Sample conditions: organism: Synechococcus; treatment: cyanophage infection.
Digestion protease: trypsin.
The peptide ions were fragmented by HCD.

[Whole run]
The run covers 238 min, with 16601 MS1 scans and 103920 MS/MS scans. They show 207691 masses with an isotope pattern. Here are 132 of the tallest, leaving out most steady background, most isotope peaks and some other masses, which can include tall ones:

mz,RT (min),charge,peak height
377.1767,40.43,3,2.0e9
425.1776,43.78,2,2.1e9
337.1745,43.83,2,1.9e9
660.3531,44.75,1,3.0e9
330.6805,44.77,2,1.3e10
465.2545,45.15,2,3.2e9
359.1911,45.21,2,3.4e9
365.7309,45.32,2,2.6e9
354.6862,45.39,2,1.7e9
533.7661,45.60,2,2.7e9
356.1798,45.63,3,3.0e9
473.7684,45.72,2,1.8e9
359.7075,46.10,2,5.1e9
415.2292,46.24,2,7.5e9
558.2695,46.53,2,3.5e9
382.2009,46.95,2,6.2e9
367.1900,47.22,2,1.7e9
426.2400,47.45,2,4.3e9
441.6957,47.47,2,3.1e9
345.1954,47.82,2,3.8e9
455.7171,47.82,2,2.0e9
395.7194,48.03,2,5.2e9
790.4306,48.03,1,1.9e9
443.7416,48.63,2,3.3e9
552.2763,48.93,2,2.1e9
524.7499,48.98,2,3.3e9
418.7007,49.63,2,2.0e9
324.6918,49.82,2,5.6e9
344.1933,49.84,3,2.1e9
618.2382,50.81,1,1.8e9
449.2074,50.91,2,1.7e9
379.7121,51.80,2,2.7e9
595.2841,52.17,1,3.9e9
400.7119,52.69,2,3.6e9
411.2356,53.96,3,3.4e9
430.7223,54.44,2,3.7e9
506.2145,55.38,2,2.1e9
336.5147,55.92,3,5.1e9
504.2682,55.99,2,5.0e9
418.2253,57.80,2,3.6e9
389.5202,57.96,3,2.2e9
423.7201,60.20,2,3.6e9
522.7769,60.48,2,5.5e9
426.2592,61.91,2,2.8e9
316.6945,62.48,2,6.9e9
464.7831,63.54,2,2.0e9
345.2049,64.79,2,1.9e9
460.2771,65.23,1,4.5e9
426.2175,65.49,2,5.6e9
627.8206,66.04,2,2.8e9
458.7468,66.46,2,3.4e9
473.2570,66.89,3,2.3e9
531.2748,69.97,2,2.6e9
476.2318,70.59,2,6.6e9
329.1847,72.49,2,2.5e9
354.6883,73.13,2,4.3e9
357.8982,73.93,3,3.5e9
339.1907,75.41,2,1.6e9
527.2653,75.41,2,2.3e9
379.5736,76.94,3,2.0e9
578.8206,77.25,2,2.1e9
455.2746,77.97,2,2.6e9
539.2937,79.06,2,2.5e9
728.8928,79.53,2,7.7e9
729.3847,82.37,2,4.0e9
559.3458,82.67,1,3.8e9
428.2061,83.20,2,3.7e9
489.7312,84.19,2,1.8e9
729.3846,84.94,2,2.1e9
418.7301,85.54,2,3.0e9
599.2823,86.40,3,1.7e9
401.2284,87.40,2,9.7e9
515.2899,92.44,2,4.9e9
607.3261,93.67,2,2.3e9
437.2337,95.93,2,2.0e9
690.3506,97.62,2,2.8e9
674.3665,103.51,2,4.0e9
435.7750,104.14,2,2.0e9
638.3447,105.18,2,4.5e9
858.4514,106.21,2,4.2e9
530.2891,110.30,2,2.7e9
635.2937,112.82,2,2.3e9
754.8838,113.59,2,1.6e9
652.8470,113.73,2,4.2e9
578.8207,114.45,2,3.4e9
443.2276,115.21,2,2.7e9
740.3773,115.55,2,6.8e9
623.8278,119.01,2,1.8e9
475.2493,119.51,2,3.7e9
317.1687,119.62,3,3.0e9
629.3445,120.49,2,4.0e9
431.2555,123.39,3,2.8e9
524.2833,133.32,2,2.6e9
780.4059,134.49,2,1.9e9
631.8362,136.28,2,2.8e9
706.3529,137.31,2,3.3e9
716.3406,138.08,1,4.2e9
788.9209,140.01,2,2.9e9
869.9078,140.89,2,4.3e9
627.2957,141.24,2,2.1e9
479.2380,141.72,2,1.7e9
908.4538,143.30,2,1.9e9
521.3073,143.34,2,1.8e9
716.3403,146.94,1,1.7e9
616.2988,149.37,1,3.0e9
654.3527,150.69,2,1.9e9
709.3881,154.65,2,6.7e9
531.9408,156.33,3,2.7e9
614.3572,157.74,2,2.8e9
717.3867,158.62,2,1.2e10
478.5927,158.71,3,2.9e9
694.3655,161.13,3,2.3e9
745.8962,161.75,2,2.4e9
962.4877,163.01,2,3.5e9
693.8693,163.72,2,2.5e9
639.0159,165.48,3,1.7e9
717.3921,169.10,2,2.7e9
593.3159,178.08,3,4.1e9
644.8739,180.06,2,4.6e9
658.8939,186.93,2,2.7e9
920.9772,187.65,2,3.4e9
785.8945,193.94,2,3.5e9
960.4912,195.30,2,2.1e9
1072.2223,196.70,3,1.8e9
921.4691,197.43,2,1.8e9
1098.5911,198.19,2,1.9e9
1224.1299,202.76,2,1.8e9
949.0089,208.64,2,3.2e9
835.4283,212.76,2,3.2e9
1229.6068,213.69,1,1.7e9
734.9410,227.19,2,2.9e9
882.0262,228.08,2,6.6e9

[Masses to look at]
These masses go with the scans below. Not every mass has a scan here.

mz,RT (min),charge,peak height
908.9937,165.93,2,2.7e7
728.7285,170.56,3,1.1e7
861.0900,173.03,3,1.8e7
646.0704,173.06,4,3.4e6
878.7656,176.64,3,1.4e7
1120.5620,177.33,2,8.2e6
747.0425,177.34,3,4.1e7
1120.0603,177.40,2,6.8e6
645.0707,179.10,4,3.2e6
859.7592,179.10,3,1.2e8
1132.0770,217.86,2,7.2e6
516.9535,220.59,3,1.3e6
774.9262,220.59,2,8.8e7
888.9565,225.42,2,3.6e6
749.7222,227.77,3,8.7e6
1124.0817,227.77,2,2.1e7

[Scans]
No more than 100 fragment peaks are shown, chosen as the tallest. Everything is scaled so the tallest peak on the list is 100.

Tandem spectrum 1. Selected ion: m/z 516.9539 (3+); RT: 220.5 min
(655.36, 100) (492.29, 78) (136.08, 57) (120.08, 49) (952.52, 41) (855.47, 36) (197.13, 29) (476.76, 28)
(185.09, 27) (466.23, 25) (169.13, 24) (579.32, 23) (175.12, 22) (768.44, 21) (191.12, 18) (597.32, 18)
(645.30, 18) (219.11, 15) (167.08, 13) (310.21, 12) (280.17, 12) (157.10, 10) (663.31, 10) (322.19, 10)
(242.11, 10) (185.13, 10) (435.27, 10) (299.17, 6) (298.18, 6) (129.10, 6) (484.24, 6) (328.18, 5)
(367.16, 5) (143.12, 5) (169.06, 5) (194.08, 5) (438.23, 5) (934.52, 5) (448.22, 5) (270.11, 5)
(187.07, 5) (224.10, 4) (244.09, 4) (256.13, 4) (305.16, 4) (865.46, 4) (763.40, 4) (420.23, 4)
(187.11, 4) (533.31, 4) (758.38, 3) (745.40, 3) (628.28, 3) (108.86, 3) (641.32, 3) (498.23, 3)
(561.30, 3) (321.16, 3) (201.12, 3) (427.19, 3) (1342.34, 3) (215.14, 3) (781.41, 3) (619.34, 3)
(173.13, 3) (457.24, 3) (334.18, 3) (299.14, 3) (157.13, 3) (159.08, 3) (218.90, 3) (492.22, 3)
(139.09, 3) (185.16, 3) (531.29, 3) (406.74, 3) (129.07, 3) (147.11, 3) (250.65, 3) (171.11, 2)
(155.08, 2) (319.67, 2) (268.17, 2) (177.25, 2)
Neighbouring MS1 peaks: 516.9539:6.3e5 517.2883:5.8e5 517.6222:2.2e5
Potential peptides:
#1 EGTPVLPSIYGLFR (very strong)
Matched peaks: 655.36 (y5); 492.29 (y4); 136.08 (Y immonium); 120.08 (F immonium); 952.52 (y8); 855.47 (y7); 197.13 (PV internal); 476.76 (y8²⁺); 185.09 (PS internal); 466.23 (b5-H2O); 169.13 (PV-CO internal); 579.32 (b6-H2O); 175.12 (y1); 768.44 (y6); 597.32 (b6); 167.08 (PS-H2O internal); 310.21 (PVL internal); 280.17 (TPV-H2O internal); 157.10 (PS-CO internal); 322.19 (y2); 435.27 (y3); 298.18 (TPV internal); 484.24 (b5); 328.18 (y5²⁺); 367.16 (b4-H2O); 143.12 (GL-CO internal); 169.06 (b2-H2O); 934.52 (y8-H2O); 270.11 (b3-H2O); 187.07 (b2); 256.13 (GTP internal); 305.16 (y2-NH3); 763.40 (b8-H2O); 533.31 (y9²⁺); 201.12 (SI internal); 781.41 (b8); 173.13 (SI-CO internal); 334.18 (IYG internal); 159.08 (a2); 171.11 (GL internal); 319.67 (y5-NH3²⁺)

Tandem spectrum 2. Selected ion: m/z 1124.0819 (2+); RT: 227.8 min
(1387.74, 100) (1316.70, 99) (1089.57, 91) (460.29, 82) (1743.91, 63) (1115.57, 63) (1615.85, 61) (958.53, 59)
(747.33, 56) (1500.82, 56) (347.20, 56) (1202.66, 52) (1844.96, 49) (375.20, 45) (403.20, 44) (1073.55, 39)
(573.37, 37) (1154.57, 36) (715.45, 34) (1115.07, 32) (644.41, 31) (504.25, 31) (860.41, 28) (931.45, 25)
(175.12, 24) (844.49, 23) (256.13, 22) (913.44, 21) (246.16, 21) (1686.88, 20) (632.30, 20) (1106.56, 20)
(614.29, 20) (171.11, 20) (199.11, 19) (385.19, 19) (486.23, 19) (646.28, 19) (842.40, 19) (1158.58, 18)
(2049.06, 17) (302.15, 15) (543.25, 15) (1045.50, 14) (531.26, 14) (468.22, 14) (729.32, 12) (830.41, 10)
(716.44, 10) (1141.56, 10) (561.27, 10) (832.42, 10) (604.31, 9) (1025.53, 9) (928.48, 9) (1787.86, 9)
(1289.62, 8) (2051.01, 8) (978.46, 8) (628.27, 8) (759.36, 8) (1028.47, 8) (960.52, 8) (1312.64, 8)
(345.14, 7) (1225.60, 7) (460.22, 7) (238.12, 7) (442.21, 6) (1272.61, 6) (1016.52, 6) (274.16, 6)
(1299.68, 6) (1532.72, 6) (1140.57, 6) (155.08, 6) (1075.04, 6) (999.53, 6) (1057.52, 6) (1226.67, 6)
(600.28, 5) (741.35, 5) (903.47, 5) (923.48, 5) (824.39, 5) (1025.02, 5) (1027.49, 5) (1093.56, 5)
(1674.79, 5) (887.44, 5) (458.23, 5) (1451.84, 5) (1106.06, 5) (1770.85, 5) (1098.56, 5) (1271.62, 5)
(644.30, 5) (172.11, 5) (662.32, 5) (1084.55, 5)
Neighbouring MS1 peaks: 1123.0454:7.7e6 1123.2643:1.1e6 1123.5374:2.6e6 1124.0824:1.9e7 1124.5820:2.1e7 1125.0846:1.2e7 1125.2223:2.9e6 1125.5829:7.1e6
Potential peptides:
#1 TPGFTGADLANLMNEAAILTAR (very strong)
Matched peaks: 1387.74 (y13); 1316.70 (y12); 1089.57 (y10); 460.29 (y4); 1743.91 (y17); 1115.57 (prec-NH3²⁺); 1615.85 (y15); 958.53 (y9); 747.33 (b8); 1500.82 (y14); 347.20 (y3); 1202.66 (y11); 1844.96 (y18); 375.20 (a4); 403.20 (b4); 1073.55 (y21²⁺); 573.37 (y5); 715.45 (y7); 1115.07 (prec-H2O²⁺); 644.41 (y6); 504.25 (b5); 860.41 (b9); 931.45 (b10); 175.12 (y1); 844.49 (y8); 256.13 (b3); 913.44 (b10-H2O); 246.16 (y2); 1686.88 (y16); 632.30 (b7); 614.29 (b7-H2O); 171.11 (a2); 199.11 (b2); 385.19 (b4-H2O); 486.23 (b5-H2O); 842.40 (b9-H2O); 1158.58 (b12); 2049.06 (y20); 302.15 (PGF internal); 543.25 (b6-H2O); 1045.50 (b11); 531.26 (PGFTGA internal); 729.32 (b8-H2O); 1141.56 (b12-NH3); 561.27 (b6); 832.42 (a9); 604.31 (a7); 1025.53 (y20²⁺+i); 1787.86 (b18); 1289.62 (b13); 1028.47 (b11-NH3); 345.14 (TGAD internal); 460.22 (PGFTG internal); 238.12 (b3-H2O); 1016.52 (y20-NH3²⁺); 1299.68 (y12-NH3); 1140.57 (b12-H2O); 155.08 (PG internal); 1025.02 (y20²⁺); 1027.49 (b11-H2O); 1674.79 (b17); 1770.85 (b18-NH3); 1271.62 (b13-H2O)

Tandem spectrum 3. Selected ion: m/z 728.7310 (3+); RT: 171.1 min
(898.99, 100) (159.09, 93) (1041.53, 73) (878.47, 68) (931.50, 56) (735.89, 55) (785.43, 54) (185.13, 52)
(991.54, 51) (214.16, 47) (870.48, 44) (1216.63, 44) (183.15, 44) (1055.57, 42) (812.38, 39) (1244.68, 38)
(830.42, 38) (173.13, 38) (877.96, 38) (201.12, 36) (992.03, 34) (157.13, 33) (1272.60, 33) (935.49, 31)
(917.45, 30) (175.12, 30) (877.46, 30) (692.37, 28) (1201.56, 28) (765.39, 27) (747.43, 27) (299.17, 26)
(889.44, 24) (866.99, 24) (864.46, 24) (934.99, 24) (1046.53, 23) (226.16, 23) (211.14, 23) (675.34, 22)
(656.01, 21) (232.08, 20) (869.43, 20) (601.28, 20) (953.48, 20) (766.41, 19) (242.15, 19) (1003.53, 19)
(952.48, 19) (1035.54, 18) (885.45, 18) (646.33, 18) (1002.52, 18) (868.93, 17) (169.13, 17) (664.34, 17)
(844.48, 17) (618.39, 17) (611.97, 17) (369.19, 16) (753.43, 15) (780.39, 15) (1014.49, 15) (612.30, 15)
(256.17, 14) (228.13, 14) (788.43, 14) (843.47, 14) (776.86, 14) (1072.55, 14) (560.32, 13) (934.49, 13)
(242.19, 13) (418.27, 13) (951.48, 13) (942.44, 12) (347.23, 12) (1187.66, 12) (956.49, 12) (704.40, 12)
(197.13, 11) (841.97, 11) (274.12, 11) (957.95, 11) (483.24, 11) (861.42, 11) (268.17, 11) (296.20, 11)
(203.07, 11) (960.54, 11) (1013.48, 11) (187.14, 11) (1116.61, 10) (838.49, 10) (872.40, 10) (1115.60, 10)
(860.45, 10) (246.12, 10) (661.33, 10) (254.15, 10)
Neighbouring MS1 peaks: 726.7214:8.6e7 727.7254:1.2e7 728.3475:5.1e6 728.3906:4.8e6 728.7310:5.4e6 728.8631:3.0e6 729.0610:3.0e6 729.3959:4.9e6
Potential peptides:
#1 LSWGGLVSGASLPKPSPVM[Oxidation]QR via the M+1 peak (strong)
Matched peaks: 898.99 (y18²⁺); 159.09 (W immonium); 735.89 (y14²⁺); 785.43 (y15²⁺); 870.48 (y17²⁺); 1055.57 (y9); 830.42 (y7); 173.13 (a2); 201.12 (b2); 992.03 (y19²⁺); 175.12 (y1); 692.37 (y13²⁺); 866.99 (y18-CH4SO²⁺); 1035.54 (y20²⁺); 646.33 (y5); 369.19 (b3-H2O); 753.43 (y15-CH4SO²⁺); 228.13 (GGL internal); 841.97 (y16²⁺); 483.24 (b5-H2O)

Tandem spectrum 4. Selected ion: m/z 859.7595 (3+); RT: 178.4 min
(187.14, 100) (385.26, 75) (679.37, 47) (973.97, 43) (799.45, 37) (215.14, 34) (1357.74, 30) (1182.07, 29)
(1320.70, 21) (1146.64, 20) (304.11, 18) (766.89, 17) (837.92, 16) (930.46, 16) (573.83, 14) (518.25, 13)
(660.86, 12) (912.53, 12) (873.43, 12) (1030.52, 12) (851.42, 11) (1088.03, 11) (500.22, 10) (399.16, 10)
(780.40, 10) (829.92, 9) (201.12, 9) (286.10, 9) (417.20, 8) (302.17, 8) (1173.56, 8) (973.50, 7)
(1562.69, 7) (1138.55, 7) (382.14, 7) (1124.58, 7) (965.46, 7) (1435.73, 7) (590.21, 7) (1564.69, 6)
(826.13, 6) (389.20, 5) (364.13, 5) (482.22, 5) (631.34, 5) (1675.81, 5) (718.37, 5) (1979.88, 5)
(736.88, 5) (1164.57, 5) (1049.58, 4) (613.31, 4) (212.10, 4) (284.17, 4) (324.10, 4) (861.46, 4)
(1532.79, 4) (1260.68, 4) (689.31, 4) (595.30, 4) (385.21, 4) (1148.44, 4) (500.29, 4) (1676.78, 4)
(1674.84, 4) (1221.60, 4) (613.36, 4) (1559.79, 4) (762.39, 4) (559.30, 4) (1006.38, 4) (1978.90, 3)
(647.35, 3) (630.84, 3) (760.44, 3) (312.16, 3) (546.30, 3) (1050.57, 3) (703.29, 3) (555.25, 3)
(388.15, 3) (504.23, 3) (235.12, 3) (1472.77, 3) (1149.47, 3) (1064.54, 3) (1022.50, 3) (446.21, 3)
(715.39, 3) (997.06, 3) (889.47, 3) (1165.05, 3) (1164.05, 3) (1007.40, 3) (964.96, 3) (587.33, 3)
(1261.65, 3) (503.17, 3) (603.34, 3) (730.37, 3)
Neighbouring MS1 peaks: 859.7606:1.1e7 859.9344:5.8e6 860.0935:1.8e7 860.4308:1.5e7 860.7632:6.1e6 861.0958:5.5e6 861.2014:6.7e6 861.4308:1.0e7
Potential peptides:
#1 TISTDISNADSDPNPHIWLDPIR (very strong)
Matched peaks: 187.14 (a2); 385.26 (y3); 679.37 (y11²⁺); 973.97 (y17²⁺); 799.45 (y6); 215.14 (b2); 1357.74 (y11); 1182.07 (y21²⁺); 1146.64 (y9); 304.11 (STD internal); 837.92 (y14²⁺); 930.46 (y16²⁺); 573.83 (y9²⁺); 518.25 (b5); 912.53 (y7); 873.43 (y15²⁺); 1030.52 (y18²⁺); 1088.03 (y19²⁺); 780.40 (y13²⁺); 201.12 (IS internal); 286.10 (STD-H2O internal); 417.20 (ISTD internal); 302.17 (b3); 1173.56 (y21-NH3²⁺); 1138.55 (y20²⁺); 965.46 (y17-NH3²⁺); 631.34 (b6); 736.88 (y12²⁺); 1049.58 (y8); 212.10 (PN internal); 1260.68 (y10); 500.29 (y4); 613.36 (y5); 1559.79 (y13); 762.39 (PHIWLD internal); 559.30 (PNPHI internal); 630.84 (y10²⁺); 388.15 (SNAD internal); 235.12 (PH internal); 1472.77 (y12); 446.21 (PNPH internal); 964.96 (y17-H2O²⁺)

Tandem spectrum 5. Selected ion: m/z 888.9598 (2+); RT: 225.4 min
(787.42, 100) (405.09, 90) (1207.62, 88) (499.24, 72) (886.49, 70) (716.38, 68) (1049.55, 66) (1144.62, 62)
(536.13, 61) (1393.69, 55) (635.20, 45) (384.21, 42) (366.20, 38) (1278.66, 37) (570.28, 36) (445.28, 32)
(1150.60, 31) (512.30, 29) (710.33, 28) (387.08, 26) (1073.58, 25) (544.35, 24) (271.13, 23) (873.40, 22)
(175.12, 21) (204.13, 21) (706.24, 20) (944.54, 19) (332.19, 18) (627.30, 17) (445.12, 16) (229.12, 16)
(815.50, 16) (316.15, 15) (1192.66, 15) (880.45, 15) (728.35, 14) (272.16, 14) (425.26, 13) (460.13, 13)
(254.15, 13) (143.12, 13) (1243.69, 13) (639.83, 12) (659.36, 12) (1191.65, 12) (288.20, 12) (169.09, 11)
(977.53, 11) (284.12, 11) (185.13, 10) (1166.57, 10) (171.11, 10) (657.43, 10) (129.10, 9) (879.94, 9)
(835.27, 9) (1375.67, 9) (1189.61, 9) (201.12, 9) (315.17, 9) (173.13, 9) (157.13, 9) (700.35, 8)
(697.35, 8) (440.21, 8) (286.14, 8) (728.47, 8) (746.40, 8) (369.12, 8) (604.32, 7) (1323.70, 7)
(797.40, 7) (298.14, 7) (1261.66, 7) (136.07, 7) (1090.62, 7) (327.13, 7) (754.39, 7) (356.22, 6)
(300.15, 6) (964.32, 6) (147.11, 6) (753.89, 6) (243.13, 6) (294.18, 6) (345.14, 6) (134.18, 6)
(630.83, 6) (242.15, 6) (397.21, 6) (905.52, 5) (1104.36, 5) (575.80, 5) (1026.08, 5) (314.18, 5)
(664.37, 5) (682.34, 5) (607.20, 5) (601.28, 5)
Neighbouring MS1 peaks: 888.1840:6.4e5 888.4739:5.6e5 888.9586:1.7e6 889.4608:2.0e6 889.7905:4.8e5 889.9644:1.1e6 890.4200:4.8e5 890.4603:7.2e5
Potential peptides: none found

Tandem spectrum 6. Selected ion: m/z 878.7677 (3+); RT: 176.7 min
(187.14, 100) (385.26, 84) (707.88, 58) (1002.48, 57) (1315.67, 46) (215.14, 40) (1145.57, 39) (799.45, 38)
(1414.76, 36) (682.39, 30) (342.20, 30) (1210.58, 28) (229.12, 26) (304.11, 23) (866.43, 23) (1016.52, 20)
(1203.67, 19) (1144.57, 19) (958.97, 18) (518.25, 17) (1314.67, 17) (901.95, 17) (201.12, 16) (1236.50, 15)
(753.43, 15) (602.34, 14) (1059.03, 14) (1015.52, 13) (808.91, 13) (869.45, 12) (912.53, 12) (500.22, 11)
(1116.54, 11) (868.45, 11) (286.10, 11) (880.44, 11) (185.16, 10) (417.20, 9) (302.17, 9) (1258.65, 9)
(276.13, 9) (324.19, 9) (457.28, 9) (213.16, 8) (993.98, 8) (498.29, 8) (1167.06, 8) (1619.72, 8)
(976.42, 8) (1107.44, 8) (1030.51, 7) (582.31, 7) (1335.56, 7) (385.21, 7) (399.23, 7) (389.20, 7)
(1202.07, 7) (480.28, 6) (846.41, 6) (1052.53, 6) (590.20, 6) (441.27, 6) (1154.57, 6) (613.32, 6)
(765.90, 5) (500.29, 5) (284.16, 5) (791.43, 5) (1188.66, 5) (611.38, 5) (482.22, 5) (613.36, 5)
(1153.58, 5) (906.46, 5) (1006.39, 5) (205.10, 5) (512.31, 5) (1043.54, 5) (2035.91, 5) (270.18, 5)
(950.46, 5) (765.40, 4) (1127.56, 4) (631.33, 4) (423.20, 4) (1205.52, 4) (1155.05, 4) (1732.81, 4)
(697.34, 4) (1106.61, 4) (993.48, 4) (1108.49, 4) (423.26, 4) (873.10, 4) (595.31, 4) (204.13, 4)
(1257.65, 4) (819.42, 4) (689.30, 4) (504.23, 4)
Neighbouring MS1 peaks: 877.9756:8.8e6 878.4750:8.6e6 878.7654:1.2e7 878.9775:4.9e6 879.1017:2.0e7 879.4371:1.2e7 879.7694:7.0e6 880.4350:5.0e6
Compared with scan 4, this peptide measures about 57.02 Da heavier. The peaks in common include scan 4's b3, b5, b6, y3, y4, y5, y6 and y7. Moved by the same mass, divided by the ion's charge: scan 4's y8 to 1106.61, y9 to 1203.67, y9²⁺ to 602.34, y11 to 1414.76, y11²⁺ to 707.88.
Potential peptides:
#1 TISTDISNADSDPNPH[Carbamidomethyl]IWLDPIR (strong)
Matched peaks: 187.14 (a2); 385.26 (y3); 707.88 (y11²⁺); 1002.48 (y17²⁺); 215.14 (b2); 799.45 (y6); 1414.76 (y11); 1210.58 (y21²⁺); 229.12 (DI internal); 304.11 (STD internal); 866.43 (y14²⁺); 1203.67 (y9); 958.97 (y16²⁺); 518.25 (b5); 901.95 (y15²⁺); 201.12 (IS internal); 602.34 (y9²⁺); 1059.03 (y18²⁺); 808.91 (y13²⁺); 912.53 (y7); 1116.54 (y19²⁺); 286.10 (STD-H2O internal); 417.20 (ISTD internal); 302.17 (b3); 993.98 (y17-NH3²⁺); 1167.06 (y20²⁺); 385.21 (b4-H2O); 1202.07 (y21-NH3²⁺); 613.32 (b6-H2O); 765.90 (y12²⁺+i); 500.29 (y4); 284.16 (b3-H2O); 613.36 (y5); 950.46 (y16-NH3²⁺); 765.40 (y12²⁺); 631.33 (b6); 1106.61 (y8); 993.48 (y17-H2O²⁺); 873.10 (prec-NH3³⁺)

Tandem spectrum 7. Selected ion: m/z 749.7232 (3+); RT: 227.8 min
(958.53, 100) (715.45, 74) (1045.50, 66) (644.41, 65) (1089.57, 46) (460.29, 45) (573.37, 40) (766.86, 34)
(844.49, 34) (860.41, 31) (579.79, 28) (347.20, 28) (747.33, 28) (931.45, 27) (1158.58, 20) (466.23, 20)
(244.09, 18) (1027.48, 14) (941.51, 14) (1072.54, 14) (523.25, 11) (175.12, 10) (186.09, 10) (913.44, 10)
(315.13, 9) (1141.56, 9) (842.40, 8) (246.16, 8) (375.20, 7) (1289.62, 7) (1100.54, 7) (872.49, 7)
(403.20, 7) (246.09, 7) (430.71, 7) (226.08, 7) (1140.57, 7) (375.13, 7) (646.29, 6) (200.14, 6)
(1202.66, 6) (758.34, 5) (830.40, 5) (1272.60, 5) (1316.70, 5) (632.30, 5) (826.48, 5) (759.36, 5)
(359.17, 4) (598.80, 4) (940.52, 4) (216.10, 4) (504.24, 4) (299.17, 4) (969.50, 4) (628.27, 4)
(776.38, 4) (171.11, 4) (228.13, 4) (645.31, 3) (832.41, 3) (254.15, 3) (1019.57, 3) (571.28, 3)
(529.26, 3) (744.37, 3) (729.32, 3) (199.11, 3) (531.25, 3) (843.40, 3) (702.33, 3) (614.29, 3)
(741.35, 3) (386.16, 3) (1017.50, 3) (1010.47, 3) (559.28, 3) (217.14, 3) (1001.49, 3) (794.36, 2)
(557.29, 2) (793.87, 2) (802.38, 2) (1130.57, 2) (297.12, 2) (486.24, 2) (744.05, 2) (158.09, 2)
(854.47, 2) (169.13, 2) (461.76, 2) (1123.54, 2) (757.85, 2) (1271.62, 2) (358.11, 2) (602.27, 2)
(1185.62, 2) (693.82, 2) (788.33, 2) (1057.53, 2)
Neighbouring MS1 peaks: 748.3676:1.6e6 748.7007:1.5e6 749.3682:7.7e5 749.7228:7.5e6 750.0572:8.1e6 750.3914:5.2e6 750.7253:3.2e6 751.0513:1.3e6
The same neutral mass as scan 2, in a different charge state and at about the same time. The peaks in common include that scan's y5, y6, y7, y8, y9, y10, y11 and y12.
Potential peptides:
#1 TPGFTGADLANLMNEAAILTAR (strong)
Matched peaks: 958.53 (y9); 715.45 (y7); 1045.50 (b11); 644.41 (y6); 1089.57 (y10); 460.29 (y4); 573.37 (y5); 844.49 (y8); 860.41 (b9); 347.20 (y3); 747.33 (b8); 931.45 (b10); 1158.58 (b12); 244.09 (NE internal); 1027.48 (b11-H2O); 941.51 (y9-NH3); 1072.54 (y10-NH3); 175.12 (y1); 186.09 (AN internal); 913.44 (b10-H2O); 315.13 (NEA internal); 1141.56 (b12-NH3); 842.40 (b9-H2O); 246.16 (y2); 375.20 (a4); 1289.62 (b13); 403.20 (b4); 246.09 (MN internal); 226.08 (NE-H2O internal); 1140.57 (b12-H2O); 375.13 (MNE internal); 1202.66 (y11); 1272.60 (b13-NH3); 1316.70 (y12); 632.30 (b7); 826.48 (y8-H2O); 359.17 (NLM internal); 940.52 (y9-H2O); 216.10 (NE-CO internal); 504.24 (b5); 299.17 (LAN internal); 171.11 (a2); 228.13 (a3); 832.41 (a9); 729.32 (b8-H2O); 199.11 (b2); 531.25 (PGFTGA internal); 386.16 (NEAA internal); 1017.50 (a11); 297.12 (NEA-H2O internal); 486.24 (b5-H2O); 744.05 (prec-NH3³⁺); 158.09 (y1-NH3); 1271.62 (b13-H2O); 1185.62 (y11-NH3)

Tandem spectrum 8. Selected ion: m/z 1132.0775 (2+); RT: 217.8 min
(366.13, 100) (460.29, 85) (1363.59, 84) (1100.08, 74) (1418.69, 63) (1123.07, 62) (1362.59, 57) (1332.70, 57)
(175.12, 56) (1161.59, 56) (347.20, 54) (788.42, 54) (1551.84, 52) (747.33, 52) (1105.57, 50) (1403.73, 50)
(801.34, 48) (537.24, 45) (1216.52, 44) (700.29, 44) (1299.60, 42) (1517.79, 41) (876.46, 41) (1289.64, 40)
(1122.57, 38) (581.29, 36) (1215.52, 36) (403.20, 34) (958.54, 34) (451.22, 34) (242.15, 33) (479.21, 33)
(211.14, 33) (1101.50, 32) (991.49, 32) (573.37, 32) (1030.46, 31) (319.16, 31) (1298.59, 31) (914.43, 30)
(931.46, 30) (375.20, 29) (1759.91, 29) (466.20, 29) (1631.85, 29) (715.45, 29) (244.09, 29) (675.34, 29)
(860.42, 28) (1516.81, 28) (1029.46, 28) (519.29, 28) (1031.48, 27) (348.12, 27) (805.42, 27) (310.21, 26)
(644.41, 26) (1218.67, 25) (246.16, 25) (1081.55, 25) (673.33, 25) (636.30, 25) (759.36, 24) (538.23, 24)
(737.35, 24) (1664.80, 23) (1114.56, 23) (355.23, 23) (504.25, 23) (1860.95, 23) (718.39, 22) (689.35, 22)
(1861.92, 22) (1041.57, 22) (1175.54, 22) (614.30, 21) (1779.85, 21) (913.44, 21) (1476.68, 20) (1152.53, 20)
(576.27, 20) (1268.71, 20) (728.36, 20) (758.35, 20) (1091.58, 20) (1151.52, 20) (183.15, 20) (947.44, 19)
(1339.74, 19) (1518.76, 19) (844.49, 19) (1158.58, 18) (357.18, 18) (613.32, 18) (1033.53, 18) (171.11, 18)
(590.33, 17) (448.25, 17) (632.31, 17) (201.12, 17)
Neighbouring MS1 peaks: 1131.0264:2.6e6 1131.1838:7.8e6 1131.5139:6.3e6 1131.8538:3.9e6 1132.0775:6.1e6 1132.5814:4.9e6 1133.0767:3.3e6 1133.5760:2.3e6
Relative to scan 2, this peptide measures about 15.99 Da heavier. Shared peaks include that scan's y2, y3, y4, y5, y6, y7, y8 and y9. Moved by the same mass: that scan's y10 to 1105.57, y12 to 1332.70, y13 to 1403.73, y14 to 1516.81, y15 to 1631.85.
Potential peptides:
#1 TPGFTGADLANLM[Oxidation]NEAAILTAR (very strong)
Matched peaks: 460.29 (y4); 1100.08 (prec-CH4SO²⁺); 1123.07 (prec-H2O²⁺); 1332.70 (y12); 175.12 (y1); 347.20 (y3); 747.33 (b8); 1105.57 (y10); 1403.73 (y13); 403.20 (b4); 958.54 (y9); 573.37 (y5); 931.46 (b10); 375.20 (a4); 1759.91 (y17); 1631.85 (y15); 715.45 (y7); 244.09 (GAD internal); 860.42 (b9); 1516.81 (y14); 644.41 (y6); 246.16 (y2); 1081.55 (y21²⁺); 504.25 (b5); 1860.95 (y18); 1041.57 (y10-CH4SO); 614.30 (b7-H2O); 913.44 (b10-H2O); 1268.71 (y12-CH4SO); 1339.74 (y13-CH4SO); 844.49 (y8); 1158.58 (b12); 357.18 (GADL internal); 171.11 (a2); 632.31 (b7)
Probably mixed in: YSDLPLVSTDYAGTNESTIFDADLTYAM[Oxidation]GDK/3 at m/z 1130.52, with 319.16 (y3); 366.13 (b3); 466.20 (y4); 479.21 (b4); 537.24 (y5); 576.27 (b5); 689.35 (b6); 788.42 (b7); 801.34 (y7); 914.43 (y8); 1029.46 (y9); 1215.52 (y11); 1362.59 (y12)

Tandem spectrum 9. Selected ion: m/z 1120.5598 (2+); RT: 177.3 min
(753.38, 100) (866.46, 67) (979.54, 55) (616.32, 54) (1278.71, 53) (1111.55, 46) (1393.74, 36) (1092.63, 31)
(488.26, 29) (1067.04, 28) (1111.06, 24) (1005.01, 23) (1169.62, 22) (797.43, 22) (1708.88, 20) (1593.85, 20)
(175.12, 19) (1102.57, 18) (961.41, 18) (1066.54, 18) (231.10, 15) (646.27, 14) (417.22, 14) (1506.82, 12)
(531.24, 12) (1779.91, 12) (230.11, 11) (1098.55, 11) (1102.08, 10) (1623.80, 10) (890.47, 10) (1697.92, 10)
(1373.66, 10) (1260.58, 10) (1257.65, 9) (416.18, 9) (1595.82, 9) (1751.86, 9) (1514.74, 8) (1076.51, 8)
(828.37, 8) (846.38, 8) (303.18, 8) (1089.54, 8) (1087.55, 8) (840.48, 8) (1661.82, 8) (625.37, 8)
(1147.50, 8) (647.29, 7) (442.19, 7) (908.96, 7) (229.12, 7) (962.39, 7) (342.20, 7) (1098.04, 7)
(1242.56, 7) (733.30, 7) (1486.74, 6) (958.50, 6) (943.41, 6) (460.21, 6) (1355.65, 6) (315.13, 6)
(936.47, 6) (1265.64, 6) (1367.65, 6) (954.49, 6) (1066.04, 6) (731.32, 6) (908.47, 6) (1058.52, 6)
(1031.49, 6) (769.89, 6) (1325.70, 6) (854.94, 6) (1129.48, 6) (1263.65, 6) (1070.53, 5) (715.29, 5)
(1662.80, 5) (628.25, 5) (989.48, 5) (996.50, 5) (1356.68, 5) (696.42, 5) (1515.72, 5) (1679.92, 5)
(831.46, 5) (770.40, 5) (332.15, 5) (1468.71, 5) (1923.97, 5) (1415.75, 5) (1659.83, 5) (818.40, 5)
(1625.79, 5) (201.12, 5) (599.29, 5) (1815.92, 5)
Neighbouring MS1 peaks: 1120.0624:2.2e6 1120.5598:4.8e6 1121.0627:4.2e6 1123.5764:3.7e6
Potential peptides:
#1 TETQADSLDWLLLHQANQR via the M+1 peak (very strong)
Matched peaks: 753.38 (y6); 866.46 (y7); 979.54 (y8); 616.32 (y5); 1278.71 (y10); 1111.55 (prec-NH3²⁺); 1393.74 (y11); 1092.63 (y9); 488.26 (y4); 1111.06 (prec-H2O²⁺); 1005.01 (y17²⁺); 797.43 (y13²⁺); 1708.88 (y14); 1593.85 (y13); 175.12 (y1); 961.41 (b9); 231.10 (b2); 646.27 (b6); 417.22 (y3); 1506.82 (y12); 531.24 (b5); 1779.91 (y15); 230.11 (TQ internal); 1623.80 (b14); 890.47 (y15²⁺); 1373.66 (b12); 1260.58 (b11); 416.18 (TQAD internal); 1595.82 (a14); 1751.86 (b15); 828.37 (b8-H2O); 846.38 (b8); 303.18 (y2); 1147.50 (b10); 442.19 (b4-H2O); 229.12 (LD internal); 1242.56 (b11-H2O); 733.30 (b7); 1486.74 (b13); 943.41 (b9-H2O); 460.21 (b4); 1355.65 (b12-H2O); 315.13 (QAD internal); 954.49 (y16²⁺); 854.94 (y14²⁺); 1129.48 (b10-H2O); 715.29 (b7-H2O); 628.25 (b6-H2O); 996.50 (y17-NH3²⁺); 332.15 (b3); 201.12 (SL internal); 599.29 (y5-NH3)

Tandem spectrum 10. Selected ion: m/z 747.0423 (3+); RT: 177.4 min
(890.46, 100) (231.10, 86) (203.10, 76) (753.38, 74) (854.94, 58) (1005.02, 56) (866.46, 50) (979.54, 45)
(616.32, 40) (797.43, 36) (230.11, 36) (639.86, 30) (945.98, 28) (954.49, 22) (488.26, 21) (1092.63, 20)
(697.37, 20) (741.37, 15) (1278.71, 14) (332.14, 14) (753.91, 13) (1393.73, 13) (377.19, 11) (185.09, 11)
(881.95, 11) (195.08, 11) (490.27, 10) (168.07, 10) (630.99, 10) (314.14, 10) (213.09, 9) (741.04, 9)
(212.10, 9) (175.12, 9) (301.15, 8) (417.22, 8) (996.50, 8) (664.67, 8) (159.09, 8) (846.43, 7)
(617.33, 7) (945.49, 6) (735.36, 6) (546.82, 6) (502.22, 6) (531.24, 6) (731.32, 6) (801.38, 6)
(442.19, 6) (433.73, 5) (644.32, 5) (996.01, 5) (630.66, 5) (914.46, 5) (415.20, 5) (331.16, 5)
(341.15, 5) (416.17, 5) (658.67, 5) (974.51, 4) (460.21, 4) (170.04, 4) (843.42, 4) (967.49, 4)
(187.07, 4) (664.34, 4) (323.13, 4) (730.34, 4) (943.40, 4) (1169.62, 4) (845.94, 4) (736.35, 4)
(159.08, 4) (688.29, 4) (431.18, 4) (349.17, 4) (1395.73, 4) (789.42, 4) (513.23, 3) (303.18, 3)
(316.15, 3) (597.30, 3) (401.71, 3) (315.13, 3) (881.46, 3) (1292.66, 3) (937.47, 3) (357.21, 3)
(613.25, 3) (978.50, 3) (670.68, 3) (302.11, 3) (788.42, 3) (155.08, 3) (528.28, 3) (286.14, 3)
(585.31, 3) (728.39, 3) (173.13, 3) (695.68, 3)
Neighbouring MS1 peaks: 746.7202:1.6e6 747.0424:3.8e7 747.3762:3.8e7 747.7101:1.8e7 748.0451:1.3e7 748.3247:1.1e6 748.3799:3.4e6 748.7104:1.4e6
Potential peptides:
#1 TETQADSLDWLLLHQANQR (very strong)
Matched peaks: 890.46 (y15²⁺); 231.10 (b2); 203.10 (a2); 753.38 (y6); 854.94 (y14²⁺); 1005.02 (y17²⁺); 866.46 (y7); 979.54 (y8); 616.32 (y5); 797.43 (y13²⁺); 230.11 (TQ internal); 639.86 (y10²⁺); 945.98 (y16-NH3²⁺); 954.49 (y16²⁺); 488.26 (y4); 1092.63 (y9); 697.37 (y11²⁺); 741.37 (prec-NH3³⁺); 1278.71 (y10); 332.14 (b3); 753.91 (y12²⁺); 1393.73 (y11); 377.19 (y6²⁺); 881.95 (y15-NH3²⁺); 490.27 (y8²⁺); 314.14 (b3-H2O); 213.09 (b2-H2O); 741.04 (prec-H2O³⁺); 212.10 (TQ-H2O internal); 175.12 (y1); 301.15 (TQA internal); 417.22 (y3); 996.50 (y17-NH3²⁺); 159.09 (W immonium); 846.43 (y14-NH3²⁺); 945.49 (y16-H2O²⁺); 546.82 (y9²⁺); 531.24 (b5); 442.19 (b4-H2O); 433.73 (y7²⁺); 996.01 (y17-H2O²⁺); 415.20 (LDW internal); 416.17 (TQAD internal); 460.21 (b4); 187.07 (AD internal); 943.40 (b9-H2O); 845.94 (y14-H2O²⁺); 736.35 (y6-NH3); 159.08 (AD-CO internal); 431.18 (DSLD internal); 513.23 (b5-H2O); 303.18 (y2); 316.15 (DSL internal); 315.13 (QAD internal); 881.46 (y15-H2O²⁺); 302.11 (DW internal); 788.42 (y13-H2O²⁺); 528.28 (LDWL internal)

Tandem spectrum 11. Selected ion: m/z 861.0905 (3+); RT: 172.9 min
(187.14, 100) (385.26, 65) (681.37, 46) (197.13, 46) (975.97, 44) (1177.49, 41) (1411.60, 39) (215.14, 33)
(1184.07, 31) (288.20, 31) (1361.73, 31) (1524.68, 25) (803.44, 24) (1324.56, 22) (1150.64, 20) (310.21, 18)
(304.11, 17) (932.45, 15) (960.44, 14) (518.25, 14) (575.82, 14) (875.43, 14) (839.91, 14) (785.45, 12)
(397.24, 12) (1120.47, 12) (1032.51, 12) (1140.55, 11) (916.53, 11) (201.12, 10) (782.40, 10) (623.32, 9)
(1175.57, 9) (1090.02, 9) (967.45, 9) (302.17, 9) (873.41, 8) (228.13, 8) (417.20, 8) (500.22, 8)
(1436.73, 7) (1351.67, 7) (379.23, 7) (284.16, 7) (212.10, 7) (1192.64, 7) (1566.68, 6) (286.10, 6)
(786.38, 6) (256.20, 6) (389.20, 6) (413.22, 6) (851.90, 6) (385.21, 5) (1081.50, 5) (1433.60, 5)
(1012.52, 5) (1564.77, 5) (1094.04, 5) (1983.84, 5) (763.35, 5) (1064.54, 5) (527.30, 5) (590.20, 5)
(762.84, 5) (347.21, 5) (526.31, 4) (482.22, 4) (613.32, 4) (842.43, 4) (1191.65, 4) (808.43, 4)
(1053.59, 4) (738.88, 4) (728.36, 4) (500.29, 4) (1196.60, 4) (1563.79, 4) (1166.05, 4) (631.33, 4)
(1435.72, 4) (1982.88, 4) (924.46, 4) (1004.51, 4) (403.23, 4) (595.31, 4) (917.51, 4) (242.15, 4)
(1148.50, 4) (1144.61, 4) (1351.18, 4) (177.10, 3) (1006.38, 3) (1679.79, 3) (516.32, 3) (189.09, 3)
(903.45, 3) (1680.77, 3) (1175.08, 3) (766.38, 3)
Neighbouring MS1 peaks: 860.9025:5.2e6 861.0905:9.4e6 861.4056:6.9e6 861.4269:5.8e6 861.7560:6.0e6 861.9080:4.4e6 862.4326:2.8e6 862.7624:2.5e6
Compared with scan 4, this peptide measures about 3.99 Da heavier. Shared peaks include scan 4's b2, b3, b5, b6, y3 and y4. Shifted by that mass, divided by the ion's charge: scan 4's y6 to 803.44, y7 to 916.53, y8 to 1053.59, y9 to 1150.64, y9²⁺ to 575.82.
Potential peptides:
#1 TISTDISNADSDPNPHIW[Trp->Kynurenin]LDPIR (strong)
Matched peaks: 187.14 (a2); 385.26 (y3); 681.37 (y11²⁺); 197.13 (b2-H2O); 975.97 (y17²⁺); 215.14 (b2); 1184.07 (y21²⁺); 288.20 (y2); 1361.73 (y11); 803.44 (y6); 1150.64 (y9); 304.11 (STD internal); 932.45 (y16²⁺); 518.25 (b5); 575.82 (y9²⁺); 875.43 (y15²⁺); 839.91 (y14²⁺); 1032.51 (y18²⁺); 1140.55 (y20²⁺); 916.53 (y7); 201.12 (IS internal); 782.40 (y13²⁺); 1090.02 (y19²⁺); 967.45 (y17-NH3²⁺); 302.17 (b3); 417.20 (ISTD internal); 284.16 (b3-H2O); 212.10 (PN internal); 286.10 (STD-H2O internal); 385.21 (b4-H2O); 1081.50 (y19-NH3²⁺); 527.30 (y8²⁺); 613.32 (b6-H2O); 1053.59 (y8); 738.88 (y12²⁺); 500.29 (y4); 1563.79 (y13); 631.33 (b6); 189.09 (ST internal)

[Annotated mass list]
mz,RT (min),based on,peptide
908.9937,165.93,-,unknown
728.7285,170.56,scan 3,LSWGGLVSGASLPKPSPVM[Oxidation]QR via the M+1 peak
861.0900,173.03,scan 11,TISTDISNADSDPNPHIW[Trp->Kynurenin]LDPIR
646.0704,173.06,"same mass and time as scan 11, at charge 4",TISTDISNADSDPNPHIW[Trp->Kynurenin]LDPIR
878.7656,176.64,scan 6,TISTDISNADSDPNPH[Carbamidomethyl]IWLDPIR
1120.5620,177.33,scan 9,TETQADSLDWLLLHQANQR via the M+1 peak
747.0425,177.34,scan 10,TETQADSLDWLLLHQANQR
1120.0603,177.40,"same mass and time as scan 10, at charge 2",TETQADSLDWLLLHQANQR
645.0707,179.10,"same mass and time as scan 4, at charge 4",TISTDISNADSDPNPHIWLDPIR
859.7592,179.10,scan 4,TISTDISNADSDPNPHIWLDPIR
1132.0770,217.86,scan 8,TPGFTGADLANLM[Oxidation]NEAAILTAR
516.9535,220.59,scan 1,EGTPVLPSIYGLFR
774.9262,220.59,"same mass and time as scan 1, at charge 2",EGTPVLPSIYGLFR
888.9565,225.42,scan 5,unknown
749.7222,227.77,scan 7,TPGFTGADLANLMNEAAILTAR
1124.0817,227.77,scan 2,TPGFTGADLANLMNEAAILTAR